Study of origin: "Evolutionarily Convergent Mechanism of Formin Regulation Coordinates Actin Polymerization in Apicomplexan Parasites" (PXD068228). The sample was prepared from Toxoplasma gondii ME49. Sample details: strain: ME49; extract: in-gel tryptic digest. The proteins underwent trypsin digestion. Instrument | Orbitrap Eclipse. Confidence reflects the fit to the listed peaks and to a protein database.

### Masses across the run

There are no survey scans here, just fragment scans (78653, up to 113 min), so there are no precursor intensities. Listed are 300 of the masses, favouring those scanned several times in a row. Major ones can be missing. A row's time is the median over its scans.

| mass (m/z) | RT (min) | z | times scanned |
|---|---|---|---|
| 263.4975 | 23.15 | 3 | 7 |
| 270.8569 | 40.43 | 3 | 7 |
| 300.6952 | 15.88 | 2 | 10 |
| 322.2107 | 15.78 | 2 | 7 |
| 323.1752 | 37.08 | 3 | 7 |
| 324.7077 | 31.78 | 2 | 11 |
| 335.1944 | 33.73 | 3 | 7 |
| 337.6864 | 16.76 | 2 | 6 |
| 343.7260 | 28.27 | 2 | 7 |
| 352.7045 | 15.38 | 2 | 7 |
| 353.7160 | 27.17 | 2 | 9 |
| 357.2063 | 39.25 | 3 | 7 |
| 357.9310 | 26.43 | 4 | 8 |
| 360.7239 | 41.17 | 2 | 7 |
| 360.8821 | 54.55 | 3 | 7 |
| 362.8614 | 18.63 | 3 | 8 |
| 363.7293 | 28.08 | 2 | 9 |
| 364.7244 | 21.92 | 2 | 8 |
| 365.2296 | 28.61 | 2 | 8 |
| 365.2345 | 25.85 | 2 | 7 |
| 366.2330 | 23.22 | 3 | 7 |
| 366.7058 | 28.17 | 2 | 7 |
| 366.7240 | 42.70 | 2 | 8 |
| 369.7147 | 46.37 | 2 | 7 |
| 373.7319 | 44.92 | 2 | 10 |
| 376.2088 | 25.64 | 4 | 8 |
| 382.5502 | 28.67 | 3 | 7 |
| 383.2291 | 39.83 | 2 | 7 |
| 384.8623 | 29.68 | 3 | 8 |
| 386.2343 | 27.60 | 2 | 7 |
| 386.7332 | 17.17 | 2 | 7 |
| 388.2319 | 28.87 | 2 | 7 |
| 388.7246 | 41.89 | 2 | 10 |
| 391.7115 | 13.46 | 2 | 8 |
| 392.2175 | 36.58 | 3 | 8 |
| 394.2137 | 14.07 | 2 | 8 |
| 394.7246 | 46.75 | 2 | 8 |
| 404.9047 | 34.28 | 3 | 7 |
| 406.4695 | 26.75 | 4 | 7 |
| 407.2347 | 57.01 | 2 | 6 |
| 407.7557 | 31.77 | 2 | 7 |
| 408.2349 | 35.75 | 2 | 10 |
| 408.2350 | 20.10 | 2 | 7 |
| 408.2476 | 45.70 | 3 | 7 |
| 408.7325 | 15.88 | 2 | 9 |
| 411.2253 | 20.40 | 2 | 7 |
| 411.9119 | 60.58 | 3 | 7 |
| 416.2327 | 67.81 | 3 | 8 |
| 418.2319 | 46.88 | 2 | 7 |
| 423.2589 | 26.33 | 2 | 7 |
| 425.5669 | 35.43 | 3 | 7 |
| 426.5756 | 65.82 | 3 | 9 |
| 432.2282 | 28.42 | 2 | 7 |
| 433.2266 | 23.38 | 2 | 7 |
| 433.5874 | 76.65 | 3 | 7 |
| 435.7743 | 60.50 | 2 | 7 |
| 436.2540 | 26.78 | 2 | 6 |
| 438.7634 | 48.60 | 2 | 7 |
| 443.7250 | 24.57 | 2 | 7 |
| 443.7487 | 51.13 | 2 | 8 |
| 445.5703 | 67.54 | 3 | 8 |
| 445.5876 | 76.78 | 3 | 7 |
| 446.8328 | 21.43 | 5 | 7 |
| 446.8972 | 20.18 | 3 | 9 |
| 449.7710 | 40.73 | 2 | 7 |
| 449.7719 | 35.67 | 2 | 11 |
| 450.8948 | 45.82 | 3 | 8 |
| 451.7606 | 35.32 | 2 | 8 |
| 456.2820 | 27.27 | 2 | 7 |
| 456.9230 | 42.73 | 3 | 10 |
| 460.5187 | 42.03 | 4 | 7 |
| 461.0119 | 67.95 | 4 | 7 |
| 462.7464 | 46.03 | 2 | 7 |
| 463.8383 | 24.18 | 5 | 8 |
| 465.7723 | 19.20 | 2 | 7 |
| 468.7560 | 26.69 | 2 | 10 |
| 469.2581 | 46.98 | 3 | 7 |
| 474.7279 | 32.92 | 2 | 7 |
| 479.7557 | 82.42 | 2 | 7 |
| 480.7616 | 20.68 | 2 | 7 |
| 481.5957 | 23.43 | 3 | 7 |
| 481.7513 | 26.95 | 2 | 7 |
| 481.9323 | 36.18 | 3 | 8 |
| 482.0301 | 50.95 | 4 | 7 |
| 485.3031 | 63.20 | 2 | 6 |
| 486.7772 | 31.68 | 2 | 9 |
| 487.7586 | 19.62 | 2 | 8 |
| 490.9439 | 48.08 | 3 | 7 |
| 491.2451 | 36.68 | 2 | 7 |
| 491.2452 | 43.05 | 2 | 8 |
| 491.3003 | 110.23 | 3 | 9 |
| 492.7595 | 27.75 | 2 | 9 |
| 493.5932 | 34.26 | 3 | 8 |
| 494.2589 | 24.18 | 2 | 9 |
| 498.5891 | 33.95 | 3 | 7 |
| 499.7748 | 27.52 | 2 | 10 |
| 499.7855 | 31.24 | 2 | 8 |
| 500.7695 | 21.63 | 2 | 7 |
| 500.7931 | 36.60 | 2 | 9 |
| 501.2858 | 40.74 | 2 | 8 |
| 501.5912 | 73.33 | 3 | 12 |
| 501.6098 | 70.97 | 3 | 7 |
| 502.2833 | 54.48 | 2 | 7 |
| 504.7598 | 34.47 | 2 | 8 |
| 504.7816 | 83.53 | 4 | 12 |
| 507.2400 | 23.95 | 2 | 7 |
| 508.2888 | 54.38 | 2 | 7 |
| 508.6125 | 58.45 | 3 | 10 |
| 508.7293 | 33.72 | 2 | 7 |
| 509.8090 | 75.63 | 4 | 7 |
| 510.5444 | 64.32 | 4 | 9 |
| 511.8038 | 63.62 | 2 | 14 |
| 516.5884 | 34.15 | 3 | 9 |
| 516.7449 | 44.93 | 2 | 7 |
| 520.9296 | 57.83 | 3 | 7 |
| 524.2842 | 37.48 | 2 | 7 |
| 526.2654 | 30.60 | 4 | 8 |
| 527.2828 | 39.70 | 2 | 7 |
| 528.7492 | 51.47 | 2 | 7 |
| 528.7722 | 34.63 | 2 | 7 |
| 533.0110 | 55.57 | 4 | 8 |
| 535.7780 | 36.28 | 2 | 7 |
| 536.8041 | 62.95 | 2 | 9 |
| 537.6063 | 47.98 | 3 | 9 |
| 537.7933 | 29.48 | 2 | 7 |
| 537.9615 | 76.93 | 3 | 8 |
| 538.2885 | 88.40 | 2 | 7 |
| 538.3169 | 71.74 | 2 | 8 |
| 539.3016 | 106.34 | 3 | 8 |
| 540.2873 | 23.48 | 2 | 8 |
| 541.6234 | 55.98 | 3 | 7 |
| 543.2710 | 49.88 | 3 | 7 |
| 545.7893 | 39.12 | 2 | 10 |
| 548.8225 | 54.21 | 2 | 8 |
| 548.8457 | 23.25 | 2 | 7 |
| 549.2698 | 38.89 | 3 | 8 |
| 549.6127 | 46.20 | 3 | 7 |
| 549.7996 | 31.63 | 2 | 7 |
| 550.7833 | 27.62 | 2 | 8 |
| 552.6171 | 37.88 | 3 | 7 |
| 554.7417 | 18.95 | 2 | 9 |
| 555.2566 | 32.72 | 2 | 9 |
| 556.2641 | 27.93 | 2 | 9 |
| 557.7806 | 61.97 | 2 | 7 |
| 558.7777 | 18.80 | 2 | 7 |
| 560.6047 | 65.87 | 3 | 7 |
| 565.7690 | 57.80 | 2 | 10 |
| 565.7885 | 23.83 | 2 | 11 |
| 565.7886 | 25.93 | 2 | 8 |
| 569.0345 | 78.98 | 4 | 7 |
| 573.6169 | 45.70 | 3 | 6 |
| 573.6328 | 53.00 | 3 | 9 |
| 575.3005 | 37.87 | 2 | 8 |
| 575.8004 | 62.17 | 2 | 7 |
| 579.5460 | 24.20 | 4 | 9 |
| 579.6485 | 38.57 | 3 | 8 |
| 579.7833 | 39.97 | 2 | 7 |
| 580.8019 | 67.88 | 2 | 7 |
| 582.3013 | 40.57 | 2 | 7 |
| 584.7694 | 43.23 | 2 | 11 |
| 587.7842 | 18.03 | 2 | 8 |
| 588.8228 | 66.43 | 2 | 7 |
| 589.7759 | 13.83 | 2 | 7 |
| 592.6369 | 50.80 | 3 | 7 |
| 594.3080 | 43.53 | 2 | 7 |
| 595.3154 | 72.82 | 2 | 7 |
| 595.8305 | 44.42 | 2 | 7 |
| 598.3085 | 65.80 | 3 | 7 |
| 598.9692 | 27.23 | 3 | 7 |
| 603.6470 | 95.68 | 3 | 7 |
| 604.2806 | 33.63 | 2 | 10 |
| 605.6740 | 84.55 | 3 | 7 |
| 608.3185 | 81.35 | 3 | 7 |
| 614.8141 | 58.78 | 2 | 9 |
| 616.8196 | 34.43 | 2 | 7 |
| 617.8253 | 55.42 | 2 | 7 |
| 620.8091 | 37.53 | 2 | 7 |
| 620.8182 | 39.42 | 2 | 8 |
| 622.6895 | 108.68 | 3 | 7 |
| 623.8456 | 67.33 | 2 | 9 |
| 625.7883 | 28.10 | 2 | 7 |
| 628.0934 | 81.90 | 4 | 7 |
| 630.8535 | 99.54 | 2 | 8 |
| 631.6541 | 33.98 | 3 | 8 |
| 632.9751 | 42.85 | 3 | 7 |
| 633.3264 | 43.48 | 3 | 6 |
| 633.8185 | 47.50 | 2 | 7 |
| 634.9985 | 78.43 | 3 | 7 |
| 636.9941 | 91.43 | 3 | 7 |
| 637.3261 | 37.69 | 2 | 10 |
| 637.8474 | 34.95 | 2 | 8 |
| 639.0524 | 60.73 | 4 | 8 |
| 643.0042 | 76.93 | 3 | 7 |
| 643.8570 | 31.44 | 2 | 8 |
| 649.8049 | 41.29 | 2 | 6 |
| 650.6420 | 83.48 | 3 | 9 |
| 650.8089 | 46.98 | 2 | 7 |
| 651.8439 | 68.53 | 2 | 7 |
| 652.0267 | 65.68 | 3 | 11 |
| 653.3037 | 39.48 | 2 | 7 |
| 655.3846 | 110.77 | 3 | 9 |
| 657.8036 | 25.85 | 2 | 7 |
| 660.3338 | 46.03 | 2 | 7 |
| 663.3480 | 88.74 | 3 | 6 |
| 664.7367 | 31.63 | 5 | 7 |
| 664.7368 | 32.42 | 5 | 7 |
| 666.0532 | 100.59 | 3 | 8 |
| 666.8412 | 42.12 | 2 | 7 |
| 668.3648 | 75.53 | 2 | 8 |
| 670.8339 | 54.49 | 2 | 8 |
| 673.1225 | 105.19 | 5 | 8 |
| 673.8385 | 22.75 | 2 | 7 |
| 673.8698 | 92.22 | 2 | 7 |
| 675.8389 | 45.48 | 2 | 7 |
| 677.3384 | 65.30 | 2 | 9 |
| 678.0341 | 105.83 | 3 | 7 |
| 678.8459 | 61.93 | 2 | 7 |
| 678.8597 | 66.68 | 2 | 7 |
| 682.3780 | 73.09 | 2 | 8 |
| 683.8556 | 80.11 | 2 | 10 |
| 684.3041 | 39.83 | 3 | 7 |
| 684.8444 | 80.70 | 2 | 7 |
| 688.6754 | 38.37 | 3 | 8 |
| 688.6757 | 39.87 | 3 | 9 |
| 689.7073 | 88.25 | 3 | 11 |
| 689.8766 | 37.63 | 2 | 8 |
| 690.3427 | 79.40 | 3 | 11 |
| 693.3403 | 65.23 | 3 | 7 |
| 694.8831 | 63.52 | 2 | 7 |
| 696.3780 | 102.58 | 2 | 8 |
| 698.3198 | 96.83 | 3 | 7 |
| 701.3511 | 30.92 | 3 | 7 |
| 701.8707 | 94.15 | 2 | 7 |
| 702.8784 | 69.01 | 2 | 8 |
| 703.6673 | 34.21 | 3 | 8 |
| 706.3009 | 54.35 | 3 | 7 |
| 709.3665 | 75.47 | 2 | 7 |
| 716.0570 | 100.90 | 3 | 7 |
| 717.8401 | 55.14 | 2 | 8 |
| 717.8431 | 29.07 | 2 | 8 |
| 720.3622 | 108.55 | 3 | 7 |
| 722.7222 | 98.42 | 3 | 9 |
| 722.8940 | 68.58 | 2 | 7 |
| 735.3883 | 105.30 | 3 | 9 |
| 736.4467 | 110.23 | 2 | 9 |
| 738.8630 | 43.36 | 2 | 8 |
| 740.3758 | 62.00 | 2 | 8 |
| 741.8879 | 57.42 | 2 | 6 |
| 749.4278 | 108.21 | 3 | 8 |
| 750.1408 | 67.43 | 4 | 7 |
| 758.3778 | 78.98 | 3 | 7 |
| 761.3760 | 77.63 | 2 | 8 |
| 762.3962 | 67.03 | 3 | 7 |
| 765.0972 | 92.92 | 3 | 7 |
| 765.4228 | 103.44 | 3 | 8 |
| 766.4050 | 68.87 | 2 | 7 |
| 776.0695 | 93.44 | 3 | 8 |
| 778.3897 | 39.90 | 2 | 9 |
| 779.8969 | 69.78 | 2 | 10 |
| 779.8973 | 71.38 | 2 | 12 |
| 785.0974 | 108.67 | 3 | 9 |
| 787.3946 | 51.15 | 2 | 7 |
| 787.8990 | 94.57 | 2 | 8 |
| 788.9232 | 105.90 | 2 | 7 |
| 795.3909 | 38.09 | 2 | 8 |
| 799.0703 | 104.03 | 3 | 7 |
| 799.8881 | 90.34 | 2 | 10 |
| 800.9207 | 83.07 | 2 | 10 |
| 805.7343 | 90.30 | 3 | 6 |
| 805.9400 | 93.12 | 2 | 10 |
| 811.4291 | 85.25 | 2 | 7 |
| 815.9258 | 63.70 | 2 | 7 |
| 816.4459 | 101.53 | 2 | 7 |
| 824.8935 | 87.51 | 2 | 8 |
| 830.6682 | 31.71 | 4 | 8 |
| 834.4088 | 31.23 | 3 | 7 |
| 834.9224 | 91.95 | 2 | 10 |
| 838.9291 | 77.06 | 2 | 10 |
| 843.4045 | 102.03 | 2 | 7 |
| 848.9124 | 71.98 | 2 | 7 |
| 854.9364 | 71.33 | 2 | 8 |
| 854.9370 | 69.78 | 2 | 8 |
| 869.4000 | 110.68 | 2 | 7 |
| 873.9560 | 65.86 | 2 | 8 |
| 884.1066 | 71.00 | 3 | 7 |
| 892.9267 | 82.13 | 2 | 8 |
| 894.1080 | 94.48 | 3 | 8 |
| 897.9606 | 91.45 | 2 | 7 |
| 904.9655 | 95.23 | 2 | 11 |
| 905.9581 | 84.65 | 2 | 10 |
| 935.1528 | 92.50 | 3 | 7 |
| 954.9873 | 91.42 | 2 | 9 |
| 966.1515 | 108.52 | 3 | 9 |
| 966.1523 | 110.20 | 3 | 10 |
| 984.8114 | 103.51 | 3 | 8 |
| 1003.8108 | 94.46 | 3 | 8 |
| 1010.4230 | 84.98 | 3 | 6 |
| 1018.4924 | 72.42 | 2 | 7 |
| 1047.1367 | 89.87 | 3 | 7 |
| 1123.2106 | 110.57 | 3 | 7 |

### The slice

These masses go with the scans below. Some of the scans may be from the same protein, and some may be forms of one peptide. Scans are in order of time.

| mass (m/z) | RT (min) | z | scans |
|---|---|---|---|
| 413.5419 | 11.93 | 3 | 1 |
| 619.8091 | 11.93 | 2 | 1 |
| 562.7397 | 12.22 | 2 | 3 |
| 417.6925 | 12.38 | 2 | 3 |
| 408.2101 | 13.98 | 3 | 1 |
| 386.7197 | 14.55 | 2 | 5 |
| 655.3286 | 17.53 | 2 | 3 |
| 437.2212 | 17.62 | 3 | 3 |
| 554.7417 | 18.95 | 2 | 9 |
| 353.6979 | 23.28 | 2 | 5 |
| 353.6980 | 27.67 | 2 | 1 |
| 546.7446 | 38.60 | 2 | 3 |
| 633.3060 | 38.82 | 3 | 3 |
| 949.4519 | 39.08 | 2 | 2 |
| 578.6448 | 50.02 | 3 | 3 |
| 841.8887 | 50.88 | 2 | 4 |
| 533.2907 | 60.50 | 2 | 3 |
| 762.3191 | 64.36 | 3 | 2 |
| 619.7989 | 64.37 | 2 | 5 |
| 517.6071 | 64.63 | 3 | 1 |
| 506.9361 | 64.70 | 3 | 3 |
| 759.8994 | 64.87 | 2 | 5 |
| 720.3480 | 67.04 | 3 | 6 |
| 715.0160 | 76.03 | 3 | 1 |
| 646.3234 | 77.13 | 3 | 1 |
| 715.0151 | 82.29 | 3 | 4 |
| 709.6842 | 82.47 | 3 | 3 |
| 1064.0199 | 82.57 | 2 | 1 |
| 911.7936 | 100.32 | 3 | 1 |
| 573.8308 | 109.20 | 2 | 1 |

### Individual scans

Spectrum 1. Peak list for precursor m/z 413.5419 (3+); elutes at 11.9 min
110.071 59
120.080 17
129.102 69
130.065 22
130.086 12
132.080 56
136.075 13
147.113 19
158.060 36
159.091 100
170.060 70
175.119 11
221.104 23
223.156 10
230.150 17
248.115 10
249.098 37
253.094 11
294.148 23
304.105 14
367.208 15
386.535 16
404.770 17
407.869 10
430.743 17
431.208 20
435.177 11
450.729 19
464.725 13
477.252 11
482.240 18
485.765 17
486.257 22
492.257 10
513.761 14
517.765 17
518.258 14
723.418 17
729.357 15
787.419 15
Call: WQHLKDHM[+15.9949]K
ID confidence: almost certain, 99%
Assigned peaks: 110.071 imm H | 129.102 y1-H2O | 130.086 y1-NH3 | 147.113 y1 | 159.091 imm W | 230.150 y2-CH4SO | 294.148 y2 | 367.208 y3-CH4SO | 407.869 parent-NH3+++ | 431.208 y3 | 435.177 b3-NH3 | 464.725 b7-NH3++ | 517.765 y8-H2O++ | 518.258 y8-NH3++ | 723.418 y6-CH4SO | 787.419 y6

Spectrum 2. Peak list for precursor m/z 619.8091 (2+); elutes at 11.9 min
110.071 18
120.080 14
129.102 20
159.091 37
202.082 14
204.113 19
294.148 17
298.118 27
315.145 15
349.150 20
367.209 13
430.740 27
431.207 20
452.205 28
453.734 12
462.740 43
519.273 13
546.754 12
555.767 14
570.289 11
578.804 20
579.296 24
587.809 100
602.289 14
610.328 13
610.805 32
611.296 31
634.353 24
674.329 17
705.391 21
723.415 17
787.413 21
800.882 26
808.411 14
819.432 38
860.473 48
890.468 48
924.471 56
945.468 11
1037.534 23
Same neutral mass as scan 1, in a different charge state and at about the same time. Shared peaks include scan 1's y2, y3 and y6.
Call: WQHLKDHM[+15.9949]K
ID confidence: almost certain, 99%
Assigned peaks: 110.071 imm H | 129.102 y1-H2O | 159.091 imm W | 294.148 y2 | 298.118 b2-NH3 | 315.145 b2 | 367.209 y3-CH4SO | 430.740 y7-CH4SO++ | 431.207 y3 | 452.205 b3 | 453.734 y7-H2O++ | 462.740 y7++ | 546.754 b8++ | 587.809 parent-CH4SO++ | 610.328 y5-CH4SO | 610.805 parent-H2O++ | 611.296 parent-NH3++ | 674.329 y5 | 723.415 y6-CH4SO | 787.413 y6 | 808.411 b6 | 860.473 y7-CH4SO | 924.471 y7 | 945.468 b7

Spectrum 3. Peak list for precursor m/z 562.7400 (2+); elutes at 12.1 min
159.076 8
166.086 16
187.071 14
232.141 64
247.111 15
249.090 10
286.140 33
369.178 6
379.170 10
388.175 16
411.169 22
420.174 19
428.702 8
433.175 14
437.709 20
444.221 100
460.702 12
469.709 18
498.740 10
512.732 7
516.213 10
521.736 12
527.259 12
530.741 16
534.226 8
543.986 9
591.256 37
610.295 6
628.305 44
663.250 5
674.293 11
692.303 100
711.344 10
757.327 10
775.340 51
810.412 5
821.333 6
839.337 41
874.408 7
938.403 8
Call: ADVM[+15.9949]TM[+15.9949]PDGR
ID confidence: almost certain, 99%
Assigned peaks: 159.076 a2 | 187.071 b2 | 232.141 y2 | 247.111 int(VM[+15.9949]) | 249.090 int(M[+15.9949]T) | 286.140 b3 | 369.178 b4-CH4SO | 388.175 y7-CH4SO++ | 411.169 y7-H2O++ | 420.174 y7++ | 433.175 b4 | 437.709 y8-CH4SO++ | 444.221 y4 | 460.702 y8-H2O++ | 469.709 y8++ | 516.213 b5-H2O | 527.259 y5-CH4SO | 530.741 parent-CH4SO++ | 534.226 b5 | 591.256 y5 | 628.305 y6-CH4SO | 663.250 b6-H2O | 674.293 y6-H2O | 692.303 y6 | 775.340 y7-CH4SO | 821.333 y7-H2O | 839.337 y7 | 874.408 y8-CH4SO | 938.403 y8

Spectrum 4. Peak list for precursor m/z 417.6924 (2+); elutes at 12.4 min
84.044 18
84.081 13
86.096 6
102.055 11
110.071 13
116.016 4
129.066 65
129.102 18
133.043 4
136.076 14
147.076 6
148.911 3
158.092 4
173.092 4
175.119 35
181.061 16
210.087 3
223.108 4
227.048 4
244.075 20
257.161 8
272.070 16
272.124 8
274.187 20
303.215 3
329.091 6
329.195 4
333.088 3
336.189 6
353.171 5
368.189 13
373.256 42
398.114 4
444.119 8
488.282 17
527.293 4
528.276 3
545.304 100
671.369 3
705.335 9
Call: EC[+57.0215]GDVVR
ID confidence: almost certain, 99%
Assigned peaks: 84.044 imm E-H2O | 102.055 a1 | 133.043 imm C(cam) | 158.092 y1-NH3 | 175.119 y1 | 257.161 y2-NH3 | 272.070 b2-H2O | 272.124 int(GDV) | 274.187 y2 | 329.091 b3-H2O | 333.088 int(C[+57.0215]GD) | 353.171 y6++ | 373.256 y3 | 444.119 b4-H2O | 488.282 y4 | 527.293 y5-H2O | 528.276 y5-NH3 | 545.304 y5 | 705.335 y6

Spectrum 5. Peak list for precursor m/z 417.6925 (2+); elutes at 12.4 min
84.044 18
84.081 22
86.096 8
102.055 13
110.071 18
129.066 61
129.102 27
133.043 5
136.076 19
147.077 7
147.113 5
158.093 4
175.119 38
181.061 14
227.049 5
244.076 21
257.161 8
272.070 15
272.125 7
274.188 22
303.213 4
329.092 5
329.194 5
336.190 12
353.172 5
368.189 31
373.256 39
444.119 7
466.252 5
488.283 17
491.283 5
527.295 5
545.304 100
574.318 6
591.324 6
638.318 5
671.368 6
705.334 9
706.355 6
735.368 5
Same precursor as scan 4 and at about the same time. The peaks in common include scan 4's y1, y2, y3, y4, y5, y6 and y6++.
Call: EC[+57.0215]GDVVR
ID confidence: almost certain, 99%
Assigned peaks: 84.044 imm E-H2O | 102.055 a1 | 133.043 imm C(cam) | 158.093 y1-NH3 | 175.119 y1 | 257.161 y2-NH3 | 272.070 b2-H2O | 272.125 int(GDV) | 274.188 y2 | 329.092 b3-H2O | 353.172 y6++ | 373.256 y3 | 444.119 b4-H2O | 488.283 y4 | 527.295 y5-H2O | 545.304 y5 | 705.334 y6

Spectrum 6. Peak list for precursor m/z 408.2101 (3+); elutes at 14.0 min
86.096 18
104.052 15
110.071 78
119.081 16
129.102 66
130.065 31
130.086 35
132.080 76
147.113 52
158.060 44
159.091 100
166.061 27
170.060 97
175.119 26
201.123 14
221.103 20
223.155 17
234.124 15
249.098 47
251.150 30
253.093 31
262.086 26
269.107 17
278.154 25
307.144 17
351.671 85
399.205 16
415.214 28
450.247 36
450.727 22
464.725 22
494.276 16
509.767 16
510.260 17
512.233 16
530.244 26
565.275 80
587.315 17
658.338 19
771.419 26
Against scan 2, the neutral mass is about 16.00 Da lighter. Moved by the same mass: scan 2's y2 to 278.154, y3 to 415.214, y5 to 658.338, y6 to 771.419.
Call: WQHLKDHMK
ID confidence: almost certain, 99%
Assigned peaks: 86.096 imm L/I | 104.052 imm M | 110.071 imm H | 129.102 y1-H2O | 130.086 y1-NH3 | 147.113 y1 | 159.091 imm W | 278.154 y2 | 415.214 y3 | 464.725 b7-NH3++ | 494.276 int(HLKD) | 509.767 y8-H2O++ | 510.260 y8-NH3++ | 512.233 y4-H2O | 530.244 y4 | 658.338 y5 | 771.419 y6

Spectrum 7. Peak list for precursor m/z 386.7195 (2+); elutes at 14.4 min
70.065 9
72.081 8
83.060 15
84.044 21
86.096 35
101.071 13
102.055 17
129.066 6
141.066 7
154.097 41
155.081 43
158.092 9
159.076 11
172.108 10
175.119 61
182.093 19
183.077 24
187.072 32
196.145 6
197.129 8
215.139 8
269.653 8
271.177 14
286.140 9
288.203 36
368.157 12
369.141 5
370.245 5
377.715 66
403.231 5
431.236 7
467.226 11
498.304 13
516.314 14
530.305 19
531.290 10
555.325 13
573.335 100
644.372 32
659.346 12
Call: QAGEVLR
ID confidence: almost certain, 99%
Assigned peaks: 72.081 imm V | 84.044 imm E-H2O | 86.096 imm L/I | 101.071 a1 | 102.055 imm E | 129.066 int(AG) | 158.092 y1-NH3 | 159.076 int(GE-CO) | 172.108 a2 | 175.119 y1 | 182.093 b2-H2O | 183.077 b2-NH3 | 187.072 int(GE) | 271.177 y2-NH3 | 286.140 int(GEV) | 288.203 y2 | 368.157 b4-H2O | 369.141 b4-NH3 | 370.245 y3-NH3 | 377.715 parent-H2O++ | 467.226 b5-H2O | 498.304 y4-H2O | 516.314 y4 | 555.325 y5-H2O | 573.335 y5 | 644.372 y6

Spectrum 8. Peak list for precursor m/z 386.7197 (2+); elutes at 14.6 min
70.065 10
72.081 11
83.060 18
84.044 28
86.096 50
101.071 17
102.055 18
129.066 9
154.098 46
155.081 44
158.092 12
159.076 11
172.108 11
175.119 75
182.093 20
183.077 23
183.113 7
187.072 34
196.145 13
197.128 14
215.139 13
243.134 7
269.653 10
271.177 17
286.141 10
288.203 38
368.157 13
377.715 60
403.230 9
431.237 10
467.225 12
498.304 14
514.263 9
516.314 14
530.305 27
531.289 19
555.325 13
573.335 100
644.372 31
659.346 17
Same precursor as scan 7 and at about the same time. Recurring here: that scan's y1, y2, y4, y5 and y6.
Call: QAGEVLR
ID confidence: almost certain, 98%
Assigned peaks: 72.081 imm V | 84.044 imm E-H2O | 86.096 imm L/I | 101.071 a1 | 102.055 imm E | 129.066 int(AG) | 158.092 y1-NH3 | 159.076 int(GE-CO) | 172.108 a2 | 175.119 y1 | 182.093 b2-H2O | 183.077 b2-NH3 | 187.072 int(GE) | 271.177 y2-NH3 | 286.141 int(GEV) | 288.203 y2 | 368.157 b4-H2O | 377.715 parent-H2O++ | 467.225 b5-H2O | 498.304 y4-H2O | 516.314 y4 | 555.325 y5-H2O | 573.335 y5 | 644.372 y6

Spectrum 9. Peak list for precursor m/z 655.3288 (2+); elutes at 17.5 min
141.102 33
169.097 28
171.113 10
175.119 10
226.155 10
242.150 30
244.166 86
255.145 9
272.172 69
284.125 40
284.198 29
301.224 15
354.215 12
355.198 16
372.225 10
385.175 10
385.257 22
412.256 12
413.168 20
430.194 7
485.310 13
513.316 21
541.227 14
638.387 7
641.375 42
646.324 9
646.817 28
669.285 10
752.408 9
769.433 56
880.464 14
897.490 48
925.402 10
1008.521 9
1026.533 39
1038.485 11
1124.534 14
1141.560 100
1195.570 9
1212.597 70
Call: PADEQQQQLPR
ID confidence: almost certain, 99%
Assigned peaks: 141.102 a2 | 169.097 b2 | 175.119 y1 | 242.150 int(QL) | 255.145 y2-NH3 | 272.172 y2 | 284.125 b3 | 385.175 a4 | 385.257 y3 | 413.168 b4 | 513.316 y4 | 541.227 b5 | 641.375 y5 | 646.324 parent-H2O++ | 646.817 parent-NH3++ | 669.285 b6 | 752.408 y6-NH3 | 769.433 y6 | 880.464 y7-NH3 | 897.490 y7 | 925.402 b8 | 1008.521 y8-H2O | 1026.533 y8 | 1038.485 b9 | 1124.534 y9-NH3 | 1141.560 y9 | 1195.570 y10-NH3 | 1212.597 y10

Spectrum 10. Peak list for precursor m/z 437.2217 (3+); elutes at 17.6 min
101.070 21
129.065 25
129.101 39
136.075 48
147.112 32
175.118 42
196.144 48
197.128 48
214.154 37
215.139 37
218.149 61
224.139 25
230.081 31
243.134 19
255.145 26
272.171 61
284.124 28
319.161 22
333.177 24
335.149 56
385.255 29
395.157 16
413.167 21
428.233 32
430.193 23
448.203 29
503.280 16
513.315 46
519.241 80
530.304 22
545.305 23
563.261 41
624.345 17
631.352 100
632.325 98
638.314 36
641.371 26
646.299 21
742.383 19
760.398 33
The same neutral mass as scan 9, at another charge and at about the same time. Recurring here: that scan's b3, b4, y1, y2, y3, y4 and y5.
Call: PADEQQQQLPR
ID confidence: almost certain, 99%
Assigned peaks: 101.070 imm Q | 175.118 y1 | 255.145 y2-NH3 | 272.171 y2 | 284.124 b3 | 385.255 y3 | 395.157 b4-H2O | 413.167 b4 | 513.315 y4 | 624.345 y5-NH3 | 641.371 y5
Probable co-eluting peptide: QILADDAK (2+, m/z 437.24): 147.112 y1 | 218.149 y2 | 333.177 y3 | 448.203 y4 | 519.241 y5 | 632.325 y6

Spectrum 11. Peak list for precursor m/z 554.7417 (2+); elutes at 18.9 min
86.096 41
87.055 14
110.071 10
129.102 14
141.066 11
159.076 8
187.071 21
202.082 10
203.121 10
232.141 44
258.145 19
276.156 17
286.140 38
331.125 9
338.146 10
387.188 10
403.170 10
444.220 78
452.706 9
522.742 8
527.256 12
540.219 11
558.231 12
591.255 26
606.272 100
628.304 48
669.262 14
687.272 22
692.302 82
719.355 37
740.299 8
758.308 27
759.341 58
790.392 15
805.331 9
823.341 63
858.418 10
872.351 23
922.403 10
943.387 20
Relative to scan 3, this peptide measures about 16.00 Da lighter. Shared peaks include scan 3's b2, b3, y2, y4, y5 and y6. Shifted by that mass: scan 3's y7 to 823.341, y8 to 922.403.
Call: ADVMTM[+15.9949]PDGR
ID confidence: almost certain, 99%
Assigned peaks: 159.076 a2 | 187.071 b2 | 232.141 y2 | 258.145 a3 | 286.140 b3 | 338.146 y6-NH3++ | 403.170 y7-H2O++ | 444.220 y4 | 452.706 y8-H2O++ | 522.742 parent-CH4SO++ | 527.256 y5-CH4SO | 591.255 y5 | 628.304 y6-CH4SO | 692.302 y6 | 759.341 y7-CH4SO | 805.331 y7-H2O | 823.341 y7 | 858.418 y8-CH4SO | 922.403 y8

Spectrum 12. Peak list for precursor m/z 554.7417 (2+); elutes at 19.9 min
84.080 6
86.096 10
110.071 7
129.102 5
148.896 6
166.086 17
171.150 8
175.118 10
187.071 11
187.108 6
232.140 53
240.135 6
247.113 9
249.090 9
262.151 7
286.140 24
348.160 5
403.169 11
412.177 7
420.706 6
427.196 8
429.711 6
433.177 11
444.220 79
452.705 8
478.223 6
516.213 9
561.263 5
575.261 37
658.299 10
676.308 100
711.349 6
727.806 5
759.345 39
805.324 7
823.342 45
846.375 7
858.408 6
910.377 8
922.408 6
Same precursor as scan 11. A modification may sit on another residue here, which would move the fragments between the two sites. The peaks in common include scan 11's b2, b3, y2, y4, y7 and y8.
Call: ADVM[+15.9949]TMPDGR
ID confidence: almost certain, 99%
Assigned peaks: 175.118 y1 | 187.071 b2 | 232.140 y2 | 247.113 int(VM[+15.9949]) | 249.090 int(M[+15.9949]T) | 286.140 b3 | 348.160 int(VM[+15.9949]T) | 403.169 y7-H2O++ | 412.177 y7++ | 427.196 y4-NH3 | 433.177 b4 | 444.220 y4 | 452.705 y8-H2O++ | 516.213 b5-H2O | 575.261 y5 | 658.299 y6-H2O | 676.308 y6 | 759.345 y7-CH4SO | 805.324 y7-H2O | 823.342 y7 | 858.408 y8-CH4SO | 922.408 y8

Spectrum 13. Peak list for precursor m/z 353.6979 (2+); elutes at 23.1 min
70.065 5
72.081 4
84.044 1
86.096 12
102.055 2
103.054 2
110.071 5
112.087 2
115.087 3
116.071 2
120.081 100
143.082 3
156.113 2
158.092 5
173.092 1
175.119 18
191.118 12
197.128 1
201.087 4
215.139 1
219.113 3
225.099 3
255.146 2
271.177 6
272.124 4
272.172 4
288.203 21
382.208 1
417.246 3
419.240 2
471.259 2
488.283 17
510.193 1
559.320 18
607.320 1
Call: not identified

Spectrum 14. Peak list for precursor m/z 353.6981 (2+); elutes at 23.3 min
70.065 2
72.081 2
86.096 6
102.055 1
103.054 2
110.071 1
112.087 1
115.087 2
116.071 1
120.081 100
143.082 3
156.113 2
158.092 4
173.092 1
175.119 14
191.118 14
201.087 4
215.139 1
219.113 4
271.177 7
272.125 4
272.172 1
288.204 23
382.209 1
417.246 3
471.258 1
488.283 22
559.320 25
Call: unassigned

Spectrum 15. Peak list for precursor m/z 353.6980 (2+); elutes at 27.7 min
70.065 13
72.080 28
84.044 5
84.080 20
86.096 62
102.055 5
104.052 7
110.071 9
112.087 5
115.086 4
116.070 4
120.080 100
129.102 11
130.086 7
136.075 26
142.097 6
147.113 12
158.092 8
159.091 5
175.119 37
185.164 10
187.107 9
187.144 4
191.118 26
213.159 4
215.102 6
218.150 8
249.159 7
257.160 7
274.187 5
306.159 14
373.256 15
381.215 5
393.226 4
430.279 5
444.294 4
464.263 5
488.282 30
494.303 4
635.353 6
Call: AFAAAGAK
ID confidence: more likely than not, 70%
Assigned peaks: 84.080 imm K-NH3 | 120.080 imm F | 129.102 y1-H2O | 130.086 y1-NH3 | 147.113 y1 | 191.118 a2 | 218.150 y2 | 257.160 y3-H2O | 488.282 y6 | 635.353 y7

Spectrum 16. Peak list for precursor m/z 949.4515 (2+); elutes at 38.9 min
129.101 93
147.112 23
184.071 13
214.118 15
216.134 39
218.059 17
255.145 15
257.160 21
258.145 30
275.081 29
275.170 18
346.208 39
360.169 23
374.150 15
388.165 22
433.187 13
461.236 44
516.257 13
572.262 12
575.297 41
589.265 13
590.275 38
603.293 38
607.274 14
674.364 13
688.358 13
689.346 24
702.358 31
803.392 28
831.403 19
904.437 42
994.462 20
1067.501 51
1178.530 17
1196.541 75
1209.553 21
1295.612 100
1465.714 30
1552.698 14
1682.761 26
Call: SKGC[+57.0215]GIVEYTNVEDAQK
ID confidence: almost certain, 99%
Assigned peaks: 129.101 y1-H2O | 147.112 y1 | 214.118 int(NV) | 216.134 b2 | 218.059 int(GC[+57.0215]) | 255.145 b3-H2O | 257.160 y2-H2O | 258.145 y2-NH3 | 275.081 int(GC[+57.0215]G) | 275.170 y2 | 346.208 y3 | 388.165 int(GC[+57.0215]GI) | 433.187 b4 | 461.236 y4 | 572.262 y5-H2O | 575.297 a6 | 590.275 y5 | 603.293 b6 | 674.364 a7 | 689.346 y6 | 702.358 b7 | 803.392 y7 | 831.403 b8 | 904.437 y8 | 994.462 b9 | 1067.501 y9 | 1178.530 y10-H2O | 1196.541 y10 | 1209.553 b11 | 1295.612 y11 | 1465.714 y13 | 1552.698 b14 | 1682.761 y15

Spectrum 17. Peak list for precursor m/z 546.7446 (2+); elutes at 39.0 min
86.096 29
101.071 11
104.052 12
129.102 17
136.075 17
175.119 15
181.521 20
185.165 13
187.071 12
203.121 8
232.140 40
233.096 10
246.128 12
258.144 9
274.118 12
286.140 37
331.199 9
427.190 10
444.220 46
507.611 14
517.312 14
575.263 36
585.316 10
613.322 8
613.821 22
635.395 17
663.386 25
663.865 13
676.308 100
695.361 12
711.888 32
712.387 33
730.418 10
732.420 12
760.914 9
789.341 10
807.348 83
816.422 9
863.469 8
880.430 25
Compared with scan 11, this peptide measures about 15.99 Da lighter. Shared peaks include that scan's b2, b3, y2 and y4. Moved by the same mass: scan 11's y5 to 575.263, y6 to 676.308, y7 to 807.348.
Call: ADVMTMPDGR
ID confidence: almost certain, 99%
Assigned peaks: 104.052 imm M | 175.119 y1 | 187.071 b2 | 232.140 y2 | 233.096 int(MT) | 258.144 a3 | 286.140 b3 | 427.190 y4-NH3 | 444.220 y4 | 575.263 y5 | 676.308 y6 | 789.341 y7-H2O | 807.348 y7

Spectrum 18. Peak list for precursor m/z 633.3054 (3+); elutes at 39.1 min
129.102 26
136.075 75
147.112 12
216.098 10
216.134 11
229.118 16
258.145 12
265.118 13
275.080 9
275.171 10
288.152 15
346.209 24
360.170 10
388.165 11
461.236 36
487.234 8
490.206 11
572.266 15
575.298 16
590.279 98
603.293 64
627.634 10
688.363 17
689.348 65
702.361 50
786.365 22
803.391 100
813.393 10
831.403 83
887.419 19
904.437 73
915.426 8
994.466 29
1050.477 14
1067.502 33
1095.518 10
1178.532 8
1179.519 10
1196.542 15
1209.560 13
Same neutral mass as scan 16, at another charge and at about the same time. The peaks in common include scan 16's y3, y4, y5, y6, y7, y8, y9 and y10.
Call: SKGC[+57.0215]GIVEYTNVEDAQK
ID confidence: almost certain, 99%
Assigned peaks: 129.102 y1-H2O | 136.075 imm Y | 147.112 y1 | 216.098 int(TN) | 216.134 b2 | 229.118 int(VE) | 258.145 y2-NH3 | 265.118 int(YT) | 275.080 int(GC[+57.0215]G) | 275.171 y2 | 346.209 y3 | 388.165 int(GC[+57.0215]GI) | 461.236 y4 | 490.206 b5 | 572.266 y5-H2O | 575.298 a6 | 590.279 y5 | 603.293 b6 | 627.634 parent-NH3+++ | 689.348 y6 | 702.361 b7 | 786.365 y7-NH3 | 803.391 y7 | 831.403 b8 | 887.419 y8-NH3 | 904.437 y8 | 994.466 b9 | 1050.477 y9-NH3 | 1067.502 y9 | 1095.518 b10 | 1178.532 y10-H2O | 1179.519 y10-NH3 | 1196.542 y10 | 1209.560 b11

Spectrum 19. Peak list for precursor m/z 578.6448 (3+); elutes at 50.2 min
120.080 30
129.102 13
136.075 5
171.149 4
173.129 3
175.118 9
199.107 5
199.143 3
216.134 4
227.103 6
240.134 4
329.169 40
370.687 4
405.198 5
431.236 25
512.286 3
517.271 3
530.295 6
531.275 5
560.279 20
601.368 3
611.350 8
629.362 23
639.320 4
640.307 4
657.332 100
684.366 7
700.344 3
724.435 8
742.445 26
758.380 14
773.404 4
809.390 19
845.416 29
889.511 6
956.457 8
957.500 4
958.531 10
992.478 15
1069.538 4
Call: SKGVGTVLFSTPEGAQR
ID confidence: almost certain, 99%
Assigned peaks: 120.080 imm F | 175.118 y1 | 199.107 b2-NH3 | 216.134 b2 | 227.103 int(PE) | 329.169 y6++ | 370.687 y7-H2O++ | 431.236 y4 | 512.286 b6-H2O | 530.295 b6 | 560.279 y5 | 601.368 a7 | 611.350 b7-H2O | 629.362 b7 | 639.320 y6-H2O | 640.307 y6-NH3 | 657.332 y6 | 724.435 b8-H2O | 742.445 b8 | 758.380 y7 | 845.416 y8 | 889.511 b9 | 958.531 b10-H2O | 992.478 y9

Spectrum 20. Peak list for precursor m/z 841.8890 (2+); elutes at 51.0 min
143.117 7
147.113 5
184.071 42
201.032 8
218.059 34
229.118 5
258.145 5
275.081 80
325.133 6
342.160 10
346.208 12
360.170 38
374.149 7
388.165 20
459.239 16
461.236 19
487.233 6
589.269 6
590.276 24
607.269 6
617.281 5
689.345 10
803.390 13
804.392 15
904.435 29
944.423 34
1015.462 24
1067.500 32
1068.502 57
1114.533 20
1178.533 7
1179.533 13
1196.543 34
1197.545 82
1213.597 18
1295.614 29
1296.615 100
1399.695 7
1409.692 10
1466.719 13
Relative to scan 16, this peptide measures about 215.12 Da lighter. Recurring here: that scan's y4, y5, y6, y7, y8, y9, y10 and y11. Moved by the same mass: that scan's b4 to 218.059 (b2 here), b6 to 388.165 (b4 here), b7 to 487.233 (b5 here).
Call: GC[+57.0215]GIVEYTNVEDAQK
ID confidence: almost certain, 99%
Assigned peaks: 147.113 y1 | 218.059 b2 | 229.118 int(VE) | 258.145 y2-NH3 | 275.081 b3 | 346.208 y3 | 360.170 a4 | 388.165 b4 | 459.239 a5 | 461.236 y4 | 487.233 b5 | 590.276 y5 | 689.345 y6 | 803.390 y7 | 904.435 y8 | 1067.500 y9 | 1178.533 y10-H2O | 1196.543 y10 | 1295.614 y11
Probable co-eluting peptide: QGVSVVVAPETPC[+57.0215]QGR (2+, m/z 842.43): 617.281 y5 | 944.423 y8 | 1015.462 y9 | 1114.533 y10 | 1213.597 y11 | 1399.695 y13

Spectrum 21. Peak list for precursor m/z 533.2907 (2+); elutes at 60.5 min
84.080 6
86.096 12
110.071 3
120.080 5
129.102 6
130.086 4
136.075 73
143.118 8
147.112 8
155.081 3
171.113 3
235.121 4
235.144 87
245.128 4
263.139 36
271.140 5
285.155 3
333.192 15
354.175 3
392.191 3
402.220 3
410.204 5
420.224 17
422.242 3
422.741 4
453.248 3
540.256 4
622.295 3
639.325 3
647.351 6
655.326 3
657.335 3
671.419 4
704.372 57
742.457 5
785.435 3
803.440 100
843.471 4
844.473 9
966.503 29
Call: VYVGNLSWK
ID confidence: almost certain, 99%
Assigned peaks: 84.080 imm K-NH3 | 86.096 imm L/I | 129.102 y1-H2O | 130.086 y1-NH3 | 136.075 imm Y | 147.112 y1 | 235.144 a2 | 245.128 b2-H2O | 263.139 b2 | 271.140 int(VGN) | 285.155 int(GNL) | 333.192 y2 | 402.220 y7++ | 420.224 y3 | 647.351 y5 | 704.372 y6 | 785.435 y7-H2O | 803.440 y7 | 966.503 y8

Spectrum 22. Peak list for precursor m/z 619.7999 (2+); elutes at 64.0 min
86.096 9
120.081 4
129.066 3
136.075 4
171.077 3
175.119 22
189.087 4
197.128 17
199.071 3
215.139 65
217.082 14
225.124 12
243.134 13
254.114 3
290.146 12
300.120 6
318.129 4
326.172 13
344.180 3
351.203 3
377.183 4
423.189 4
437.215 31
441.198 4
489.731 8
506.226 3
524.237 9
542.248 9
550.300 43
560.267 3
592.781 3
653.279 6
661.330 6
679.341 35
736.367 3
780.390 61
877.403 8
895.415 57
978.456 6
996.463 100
Call: ELTDTELFDR
ID confidence: almost certain, 99%
Assigned peaks: 86.096 imm L/I | 120.081 imm F | 175.119 y1 | 189.087 int(TD-CO) | 199.071 int(TD-H2O) | 215.139 a2 | 217.082 int(TD) | 225.124 b2-H2O | 243.134 b2 | 290.146 y2 | 300.120 int(TDT-H2O) | 318.129 int(TDT) | 326.172 b3-H2O | 344.180 b3 | 437.215 y3 | 441.198 b4-H2O | 489.731 y8-H2O++ | 542.248 b5-H2O | 550.300 y4 | 661.330 y5-H2O | 679.341 y5 | 780.390 y6 | 877.403 y7-H2O | 895.415 y7 | 978.456 y8-H2O | 996.463 y8

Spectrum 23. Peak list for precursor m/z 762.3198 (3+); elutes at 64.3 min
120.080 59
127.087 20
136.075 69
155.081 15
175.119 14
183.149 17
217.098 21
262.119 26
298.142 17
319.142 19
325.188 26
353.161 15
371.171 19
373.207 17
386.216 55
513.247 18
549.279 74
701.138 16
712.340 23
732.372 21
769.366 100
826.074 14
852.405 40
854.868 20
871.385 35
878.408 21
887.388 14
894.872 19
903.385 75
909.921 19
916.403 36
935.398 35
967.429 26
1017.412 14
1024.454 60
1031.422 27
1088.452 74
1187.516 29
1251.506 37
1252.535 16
Call: FNGPPPYNM[+15.9949]YGDM[+15.9949]GYYGGPR
ID confidence: almost certain, 99%
Assigned peaks: 120.080 imm F | 127.087 int(GP-CO) | 136.075 imm Y | 155.081 int(GP) | 175.119 y1 | 262.119 b2 | 319.142 b3 | 386.216 y4 | 513.247 b5 | 549.279 y5 | 712.340 y6 | 769.366 y7 | 852.405 y8-CH4SO | 903.385 y16-CH4SO++ | 916.403 y8 | 935.398 y16++ | 967.429 y9-CH4SO | 1017.412 b9-NH3 | 1024.454 y10-CH4SO | 1031.422 y9 | 1088.452 y10 | 1187.516 y11-CH4SO | 1251.506 y11

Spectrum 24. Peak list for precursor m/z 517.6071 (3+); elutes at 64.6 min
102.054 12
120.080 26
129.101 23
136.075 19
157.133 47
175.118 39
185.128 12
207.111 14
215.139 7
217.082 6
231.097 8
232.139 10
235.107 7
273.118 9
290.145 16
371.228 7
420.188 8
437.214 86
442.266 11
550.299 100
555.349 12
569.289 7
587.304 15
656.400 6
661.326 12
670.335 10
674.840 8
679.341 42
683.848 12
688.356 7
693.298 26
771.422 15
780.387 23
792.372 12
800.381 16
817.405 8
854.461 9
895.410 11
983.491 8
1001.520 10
Relative to scan 22, this peptide measures about 312.21 Da heavier. Shared peaks include scan 22's y1, y2, y3, y4, y5, y6 and y7. Shifted by that mass: scan 22's b2 to 555.349 (b5 here), b3 to 656.400 (b6 here).
Call: AIKELTDTELFDR
ID confidence: almost certain, 99%
Assigned peaks: 102.054 imm E | 120.080 imm F | 157.133 a2 | 175.118 y1 | 185.128 b2 | 215.139 int(LT) | 217.082 int(TD) | 231.097 int(TE) | 273.118 y2-NH3 | 290.145 y2 | 371.228 int(IKE) | 420.188 y3-NH3 | 437.214 y3 | 442.266 b4 | 550.299 y4 | 555.349 b5 | 656.400 b6 | 661.326 y5-H2O | 674.840 y11-H2O++ | 679.341 y5 | 683.848 y11++ | 771.422 b7 | 780.387 y6 | 854.461 b8-H2O | 895.410 y7 | 983.491 b9-H2O | 1001.520 b9

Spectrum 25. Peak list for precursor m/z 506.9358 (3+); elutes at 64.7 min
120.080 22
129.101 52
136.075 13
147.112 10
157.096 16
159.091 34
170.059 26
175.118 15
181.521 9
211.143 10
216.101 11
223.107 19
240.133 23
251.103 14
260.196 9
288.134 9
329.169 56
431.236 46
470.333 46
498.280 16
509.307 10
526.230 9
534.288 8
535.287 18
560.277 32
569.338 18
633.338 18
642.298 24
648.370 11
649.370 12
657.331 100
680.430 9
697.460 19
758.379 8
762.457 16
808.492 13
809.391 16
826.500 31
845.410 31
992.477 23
Relative to scan 19, this peptide measures about 215.13 Da lighter. Recurring here: scan 19's y1, y4, y5, y6, y6++, y7, y8 and y9.
Call: GVGTVLFSTPEGAQR
ID confidence: almost certain, 99%
Assigned peaks: 120.080 imm F | 129.101 a2 | 157.096 b2 | 175.118 y1 | 329.169 y6++ | 431.236 y4 | 509.307 b6-H2O | 560.277 y5 | 657.331 y6 | 758.379 y7 | 845.410 y8 | 992.477 y9

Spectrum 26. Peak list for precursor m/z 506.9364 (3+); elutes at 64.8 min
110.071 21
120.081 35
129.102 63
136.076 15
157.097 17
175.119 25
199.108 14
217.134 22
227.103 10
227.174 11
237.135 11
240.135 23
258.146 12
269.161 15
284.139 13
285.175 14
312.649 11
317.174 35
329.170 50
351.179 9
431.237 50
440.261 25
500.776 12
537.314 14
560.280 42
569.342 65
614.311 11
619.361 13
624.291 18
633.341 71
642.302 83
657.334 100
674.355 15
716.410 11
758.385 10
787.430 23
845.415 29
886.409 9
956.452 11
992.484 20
The same precursor as scan 25 and at about the same time. Shared peaks include that scan's y1, y4, y5, y6, y6++, y7, y8 and y9.
Call: GVGTVLFSTPEGAQR
ID confidence: highly likely, 95%
Assigned peaks: 120.081 imm F | 129.102 a2 | 157.097 b2 | 175.119 y1 | 199.108 int(TP) | 227.103 int(PE) | 240.135 int(VGT-H2O) | 258.146 int(VGT) | 329.170 y6++ | 431.237 y4 | 560.280 y5 | 657.334 y6 | 758.385 y7 | 845.415 y8 | 992.484 y9

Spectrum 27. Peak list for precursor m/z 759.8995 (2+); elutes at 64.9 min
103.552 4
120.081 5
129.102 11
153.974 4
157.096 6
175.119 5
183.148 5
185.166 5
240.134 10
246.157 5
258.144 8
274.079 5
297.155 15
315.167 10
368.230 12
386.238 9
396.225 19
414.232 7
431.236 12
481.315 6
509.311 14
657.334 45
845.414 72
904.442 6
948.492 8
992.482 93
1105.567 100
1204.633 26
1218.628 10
Same neutral mass as scan 25, at another charge and at about the same time. The peaks in common include that scan's b2, y1, y4, y6, y8 and y9.
Call: GVGTVLFSTPEGAQR
ID confidence: almost certain, 99%
Assigned peaks: 120.081 imm F | 129.102 a2 | 157.096 b2 | 175.119 y1 | 240.134 int(VGT-H2O) | 258.144 int(VGT) | 297.155 b4-H2O | 315.167 b4 | 386.238 a5 | 396.225 b5-H2O | 414.232 b5 | 431.236 y4 | 509.311 b6-H2O | 657.334 y6 | 845.414 y8 | 992.482 y9 | 1105.567 y10 | 1204.633 y11

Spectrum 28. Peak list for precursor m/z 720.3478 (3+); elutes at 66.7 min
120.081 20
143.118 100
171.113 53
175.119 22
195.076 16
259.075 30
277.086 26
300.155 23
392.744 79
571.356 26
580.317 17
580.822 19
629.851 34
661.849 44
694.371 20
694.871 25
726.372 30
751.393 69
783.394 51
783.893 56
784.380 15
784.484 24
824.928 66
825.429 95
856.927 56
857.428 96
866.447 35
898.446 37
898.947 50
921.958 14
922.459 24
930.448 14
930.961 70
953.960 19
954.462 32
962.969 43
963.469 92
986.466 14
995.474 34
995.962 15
Call: AVEM[+15.9949]FNEYM[+15.9949]LDGRPISVR
ID confidence: almost certain, 99%
Assigned peaks: 120.081 imm F | 143.118 a2 | 171.113 b2 | 175.119 y1 | 300.155 b3 | 392.744 y7++ | 571.356 y5 | 580.317 y10++ | 580.822 y10++ isotope | 629.851 y11-CH4SO++ | 661.849 y11++ | 694.371 y12-CH4SO++ | 694.871 y12-CH4SO++ isotope | 726.372 y12++ | 751.393 y13-CH4SO++ | 783.394 y13++ | 783.893 y13++ isotope | 784.484 y7 | 824.928 y14-CH4SO++ | 825.429 y14-CH4SO++ isotope | 856.927 y14++ | 857.428 y14++ isotope | 898.446 y15-CH4SO++ | 898.947 y15-CH4SO++ isotope | 930.448 y15++ | 986.466 y16-NH3++

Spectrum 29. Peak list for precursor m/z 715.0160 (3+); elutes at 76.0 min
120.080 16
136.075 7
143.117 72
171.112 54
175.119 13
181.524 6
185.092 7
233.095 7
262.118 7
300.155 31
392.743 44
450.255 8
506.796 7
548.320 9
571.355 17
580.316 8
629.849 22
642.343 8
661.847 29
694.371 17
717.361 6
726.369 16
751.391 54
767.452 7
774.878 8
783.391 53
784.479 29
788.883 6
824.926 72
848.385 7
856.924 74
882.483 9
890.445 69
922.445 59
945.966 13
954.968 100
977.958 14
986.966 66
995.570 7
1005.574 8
Relative to scan 28, the neutral mass is about 16.00 Da lighter. The peaks in common include that scan's y5, y7, y7++, y10++, y11++, y12++, y13++ and y14++. Shifted by that mass, divided by the ion's charge: scan 28's y15++ to 922.445.
Call: AVEMFNEYM[+15.9949]LDGRPISVR
ID confidence: almost certain, 99%
Assigned peaks: 120.080 imm F | 136.075 imm Y | 143.117 a2 | 171.112 b2 | 175.119 y1 | 262.118 int(FN) | 300.155 b3 | 392.743 y7++ | 450.255 y8++ | 506.796 y9++ | 548.320 y10-CH4SO++ | 571.355 y5 | 580.316 y10++ | 629.849 y11-CH4SO++ | 661.847 y11++ | 694.371 y12-CH4SO++ | 717.361 y12-H2O++ | 726.369 y12++ | 751.391 y13-CH4SO++ | 767.452 y7-NH3 | 774.878 y13-NH3++ | 783.391 y13++ | 784.479 y7 | 824.926 y14-CH4SO++ | 856.924 y14++ | 882.483 y8-NH3 | 890.445 y15-CH4SO++ | 922.445 y15++ | 954.968 y16-CH4SO++ | 977.958 y16-H2O++ | 986.966 y16++ | 995.570 y9-NH3

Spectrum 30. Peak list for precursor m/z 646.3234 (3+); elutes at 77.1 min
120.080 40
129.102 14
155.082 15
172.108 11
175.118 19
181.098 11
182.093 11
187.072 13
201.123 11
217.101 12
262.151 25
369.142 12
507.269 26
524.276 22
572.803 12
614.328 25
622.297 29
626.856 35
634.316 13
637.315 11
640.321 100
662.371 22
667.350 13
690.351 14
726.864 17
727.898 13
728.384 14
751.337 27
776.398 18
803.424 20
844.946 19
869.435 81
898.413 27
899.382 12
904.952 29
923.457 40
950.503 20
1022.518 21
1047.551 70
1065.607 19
Call: QAGEVLRADVFEDFQGR
ID confidence: almost certain, 99%
Assigned peaks: 120.080 imm F | 172.108 a2 | 175.118 y1 | 182.093 b2-H2O | 187.072 int(GE) | 369.142 b4-NH3 | 507.269 y4 | 622.297 y5 | 640.321 parent-H2O+++ | 726.864 y12++ | 751.337 y6 | 776.398 y13++ | 869.435 y15++ | 898.413 y7 | 904.952 y16++ | 923.457 b9-NH3 | 1022.518 b10-NH3

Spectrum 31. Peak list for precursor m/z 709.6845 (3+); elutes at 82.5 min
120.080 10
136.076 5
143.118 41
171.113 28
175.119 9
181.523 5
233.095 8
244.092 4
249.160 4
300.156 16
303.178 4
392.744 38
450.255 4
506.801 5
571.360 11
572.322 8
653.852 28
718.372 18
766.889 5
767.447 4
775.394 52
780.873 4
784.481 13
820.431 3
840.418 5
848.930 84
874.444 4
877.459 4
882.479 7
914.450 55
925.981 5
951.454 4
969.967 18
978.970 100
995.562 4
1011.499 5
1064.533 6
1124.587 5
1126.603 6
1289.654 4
Against scan 29, the neutral mass is about 15.99 Da lighter. Recurring here: that scan's b2, b3, y1, y5, y7, y7++, y8++ and y9++. Shifted by that mass, divided by the ion's charge: that scan's y10++ to 572.322, y11++ to 653.852, y12++ to 718.372, y13++ to 775.394, y14++ to 848.930.
Call: AVEMFNEYMLDGRPISVR
ID confidence: almost certain, 99%
Assigned peaks: 120.080 imm F | 136.076 imm Y | 143.118 a2 | 171.113 b2 | 175.119 y1 | 244.092 int(NE) | 300.156 b3 | 392.744 y7++ | 450.255 y8++ | 506.801 y9++ | 571.360 y5 | 572.322 y10++ | 653.852 y11++ | 718.372 y12++ | 767.447 y7-NH3 | 775.394 y13++ | 784.481 y7 | 840.418 y14-NH3++ | 848.930 y14++ | 882.479 y8-NH3 | 914.450 y15++ | 969.967 y16-H2O++ | 978.970 y16++ | 995.562 y9-NH3 | 1126.603 y10-NH3

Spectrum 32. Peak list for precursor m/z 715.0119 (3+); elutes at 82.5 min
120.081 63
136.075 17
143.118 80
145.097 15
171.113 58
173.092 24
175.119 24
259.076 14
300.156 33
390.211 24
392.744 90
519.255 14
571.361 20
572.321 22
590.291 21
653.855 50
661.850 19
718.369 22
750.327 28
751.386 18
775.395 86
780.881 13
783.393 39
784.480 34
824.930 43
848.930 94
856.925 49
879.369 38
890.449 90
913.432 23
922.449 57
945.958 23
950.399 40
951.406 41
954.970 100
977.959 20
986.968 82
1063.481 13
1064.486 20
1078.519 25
The same precursor as scan 29, but 6 min later. A modification may sit on another residue here, which would move the fragments between the two sites. Recurring here: that scan's b2, b3, y1, y5, y7, y7++, y15++ and y16++.
Call: AVEM[+15.9949]FNEYMLDGRPISVR
ID confidence: highly likely, 90%
Assigned peaks: 120.081 imm F | 136.075 imm Y | 143.118 a2 | 171.113 b2 | 175.119 y1 | 300.156 b3 | 392.744 y7++ | 571.361 y5 | 572.321 y10++ | 653.855 y11++ | 718.369 y12++ | 775.395 y13++ | 784.480 y7 | 848.930 y14++ | 890.449 y15-CH4SO++ | 913.432 y15-H2O++ | 922.449 y15++ | 954.970 y16-CH4SO++ | 977.959 y16-H2O++ | 986.968 y16++
Probable co-eluting peptide: TAAETGADLTFLAEC[+57.0215]AESQR (3+, m/z 714.33): 173.092 b2 | 390.211 y3 | 519.255 y4 | 590.291 y5 | 879.369 y7 | 950.399 y8 | 1063.481 y9

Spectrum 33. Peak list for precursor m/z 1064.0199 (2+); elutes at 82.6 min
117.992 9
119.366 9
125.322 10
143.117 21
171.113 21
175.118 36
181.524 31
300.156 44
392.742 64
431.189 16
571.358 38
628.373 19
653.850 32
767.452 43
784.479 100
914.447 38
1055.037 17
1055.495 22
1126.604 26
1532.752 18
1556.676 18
Same neutral mass as scan 31, in a different charge state and at about the same time. The peaks in common include scan 31's b2, b3, y1, y5, y7, y11++ and y15++.
Call: AVEMFNEYMLDGRPISVR
ID confidence: highly likely, 90%
Assigned peaks: 143.117 a2 | 171.113 b2 | 175.118 y1 | 300.156 b3 | 571.358 y5 | 653.850 y11++ | 767.452 y7-NH3 | 784.479 y7 | 914.447 y15++ | 1126.604 y10-NH3 | 1532.752 y13-NH3 | 1556.676 b13

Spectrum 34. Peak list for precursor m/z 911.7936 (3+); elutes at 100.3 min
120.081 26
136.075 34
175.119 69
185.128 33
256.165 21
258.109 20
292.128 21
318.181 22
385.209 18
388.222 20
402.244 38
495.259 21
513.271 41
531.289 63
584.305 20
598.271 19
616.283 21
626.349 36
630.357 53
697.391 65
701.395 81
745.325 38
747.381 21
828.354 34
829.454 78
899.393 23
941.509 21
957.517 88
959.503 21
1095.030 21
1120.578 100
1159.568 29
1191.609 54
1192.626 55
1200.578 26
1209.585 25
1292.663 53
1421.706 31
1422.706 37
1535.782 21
Call: ALAEQLAPSC[+57.0215]SALETAYQQAVEQVR
ID confidence: almost certain, 99%
Assigned peaks: 136.075 imm Y | 175.119 y1 | 185.128 b2 | 256.165 b3 | 258.109 int(EQ) | 292.128 int(YQ) | 385.209 b4 | 402.244 y3 | 495.259 b5-H2O | 513.271 b5 | 531.289 y4 | 626.349 b6 | 630.357 y5 | 697.391 b7 | 701.395 y6 | 829.454 y7 | 957.517 y8 | 1120.578 y9 | 1191.609 y10 | 1292.663 y11 | 1421.706 y12 | 1422.706 y12 isotope

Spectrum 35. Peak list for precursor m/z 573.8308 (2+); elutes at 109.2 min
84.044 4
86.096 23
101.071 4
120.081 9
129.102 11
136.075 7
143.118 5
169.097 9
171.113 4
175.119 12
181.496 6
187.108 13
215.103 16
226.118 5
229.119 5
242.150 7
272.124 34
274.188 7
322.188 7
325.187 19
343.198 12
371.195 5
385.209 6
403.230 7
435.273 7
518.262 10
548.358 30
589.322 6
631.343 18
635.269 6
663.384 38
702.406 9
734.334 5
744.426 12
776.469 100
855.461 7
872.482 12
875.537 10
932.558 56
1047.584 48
Call: VDGVLDLLFR
ID confidence: almost certain, 99%
Assigned peaks: 86.096 imm L/I | 120.081 imm F | 175.119 y1 | 187.108 a2 | 215.103 b2 | 229.119 int(LD) | 272.124 b3 | 322.188 y2 | 343.198 a4 | 371.195 b4 | 385.209 int(DGVL) | 435.273 y3 | 548.358 y4 | 663.384 y5 | 776.469 y6 | 875.537 y7 | 932.558 y8 | 1047.584 y9

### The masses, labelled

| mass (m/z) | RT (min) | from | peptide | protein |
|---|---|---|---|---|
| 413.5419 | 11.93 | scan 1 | WQHLKDHM[+15.9949]K | RNA recognition motif-containing protein (A0A125YHM2) |
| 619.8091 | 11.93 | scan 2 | WQHLKDHM[+15.9949]K | RNA recognition motif-containing protein (A0A125YHM2) |
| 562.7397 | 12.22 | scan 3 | ADVM[+15.9949]TM[+15.9949]PDGR | RNA recognition motif-containing protein (A0A125YHM2) |
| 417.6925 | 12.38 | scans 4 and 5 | EC[+57.0215]GDVVR | RNA recognition motif-containing protein (A0A125YHM2) |
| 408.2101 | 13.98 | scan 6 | WQHLKDHMK | RNA recognition motif-containing protein (A0A125YHM2) |
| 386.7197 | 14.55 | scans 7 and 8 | QAGEVLR | RNA recognition motif-containing protein (A0A125YHM2) |
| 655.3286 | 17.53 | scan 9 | PADEQQQQLPR | RNA recognition motif-containing protein (A0A125YHM2) |
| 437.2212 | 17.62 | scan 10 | PADEQQQQLPR | RNA recognition motif-containing protein (A0A125YHM2) |
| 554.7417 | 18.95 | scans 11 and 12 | ADVMTM[+15.9949]PDGR | RNA recognition motif-containing protein (A0A125YHM2) |
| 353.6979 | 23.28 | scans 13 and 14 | unlabelled | - |
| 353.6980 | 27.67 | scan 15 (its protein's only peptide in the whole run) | AFAAAGAK (uncertain) | Uncharacterized protein (A0A125YN97), if the peptide is right (rests on one peptide) |
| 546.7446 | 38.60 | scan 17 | ADVMTMPDGR | RNA recognition motif-containing protein (A0A125YHM2) |
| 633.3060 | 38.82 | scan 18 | SKGC[+57.0215]GIVEYTNVEDAQK | RNA recognition motif-containing protein (A0A125YHM2) |
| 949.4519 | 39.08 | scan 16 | SKGC[+57.0215]GIVEYTNVEDAQK | RNA recognition motif-containing protein (A0A125YHM2) |
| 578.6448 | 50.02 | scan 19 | SKGVGTVLFSTPEGAQR | RNA recognition motif-containing protein (A0A125YHM2) |
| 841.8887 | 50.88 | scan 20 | GC[+57.0215]GIVEYTNVEDAQK | RNA recognition motif-containing protein (A0A125YHM2) |
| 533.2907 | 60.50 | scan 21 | VYVGNLSWK | RNA recognition motif-containing protein (A0A125YHM2) |
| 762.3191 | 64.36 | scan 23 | FNGPPPYNM[+15.9949]YGDM[+15.9949]GYYGGPR | RNA recognition motif-containing protein (A0A125YHM2) |
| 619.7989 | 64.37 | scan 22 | ELTDTELFDR | RNA recognition motif-containing protein (A0A125YHM2) |
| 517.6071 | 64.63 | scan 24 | AIKELTDTELFDR | RNA recognition motif-containing protein (A0A125YHM2) |
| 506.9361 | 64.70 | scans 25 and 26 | GVGTVLFSTPEGAQR | RNA recognition motif-containing protein (A0A125YHM2) |
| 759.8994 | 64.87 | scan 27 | GVGTVLFSTPEGAQR | RNA recognition motif-containing protein (A0A125YHM2) |
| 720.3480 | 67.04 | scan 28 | AVEM[+15.9949]FNEYM[+15.9949]LDGRPISVR | RNA recognition motif-containing protein (A0A125YHM2) |
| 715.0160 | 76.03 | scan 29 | AVEMFNEYM[+15.9949]LDGRPISVR | RNA recognition motif-containing protein (A0A125YHM2) |
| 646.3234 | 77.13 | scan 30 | QAGEVLRADVFEDFQGR | RNA recognition motif-containing protein (A0A125YHM2) |
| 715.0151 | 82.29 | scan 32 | AVEM[+15.9949]FNEYMLDGRPISVR | RNA recognition motif-containing protein (A0A125YHM2) |
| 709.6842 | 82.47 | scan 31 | AVEMFNEYMLDGRPISVR | RNA recognition motif-containing protein (A0A125YHM2) |
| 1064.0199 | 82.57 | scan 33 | AVEMFNEYMLDGRPISVR | RNA recognition motif-containing protein (A0A125YHM2) |
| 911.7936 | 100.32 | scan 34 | ALAEQLAPSC[+57.0215]SALETAYQQAVEQVR | Exportin-5 C-terminal domain-containing protein (S8EWQ2) |
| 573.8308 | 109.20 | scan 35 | VDGVLDLLFR | Exportin-5 C-terminal domain-containing protein (S8EWQ2) |

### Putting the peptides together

- Scans 1, 2, 3, 4, 5, 6, 7, 8, 9, 10, 11, 12, 16, 17, 18, 19, 20, 21, 22, 23, 24, 25, 26, 27, 28, 29, 30, 31, 32 and 33: 15 peptides of RNA recognition motif-containing protein (TGME49_262620, A0A125YHM2). These scans cover residues 2-12, 24-32, 35-90, 153-172 and 237-288 of its 293 residues.
- Scans 34 and 35: 2 peptides of Exportin-5 C-terminal domain-containing protein (TGME49_288460, S8EWQ2). These scans cover residues 505-529 and 901-910 of its 1816 residues.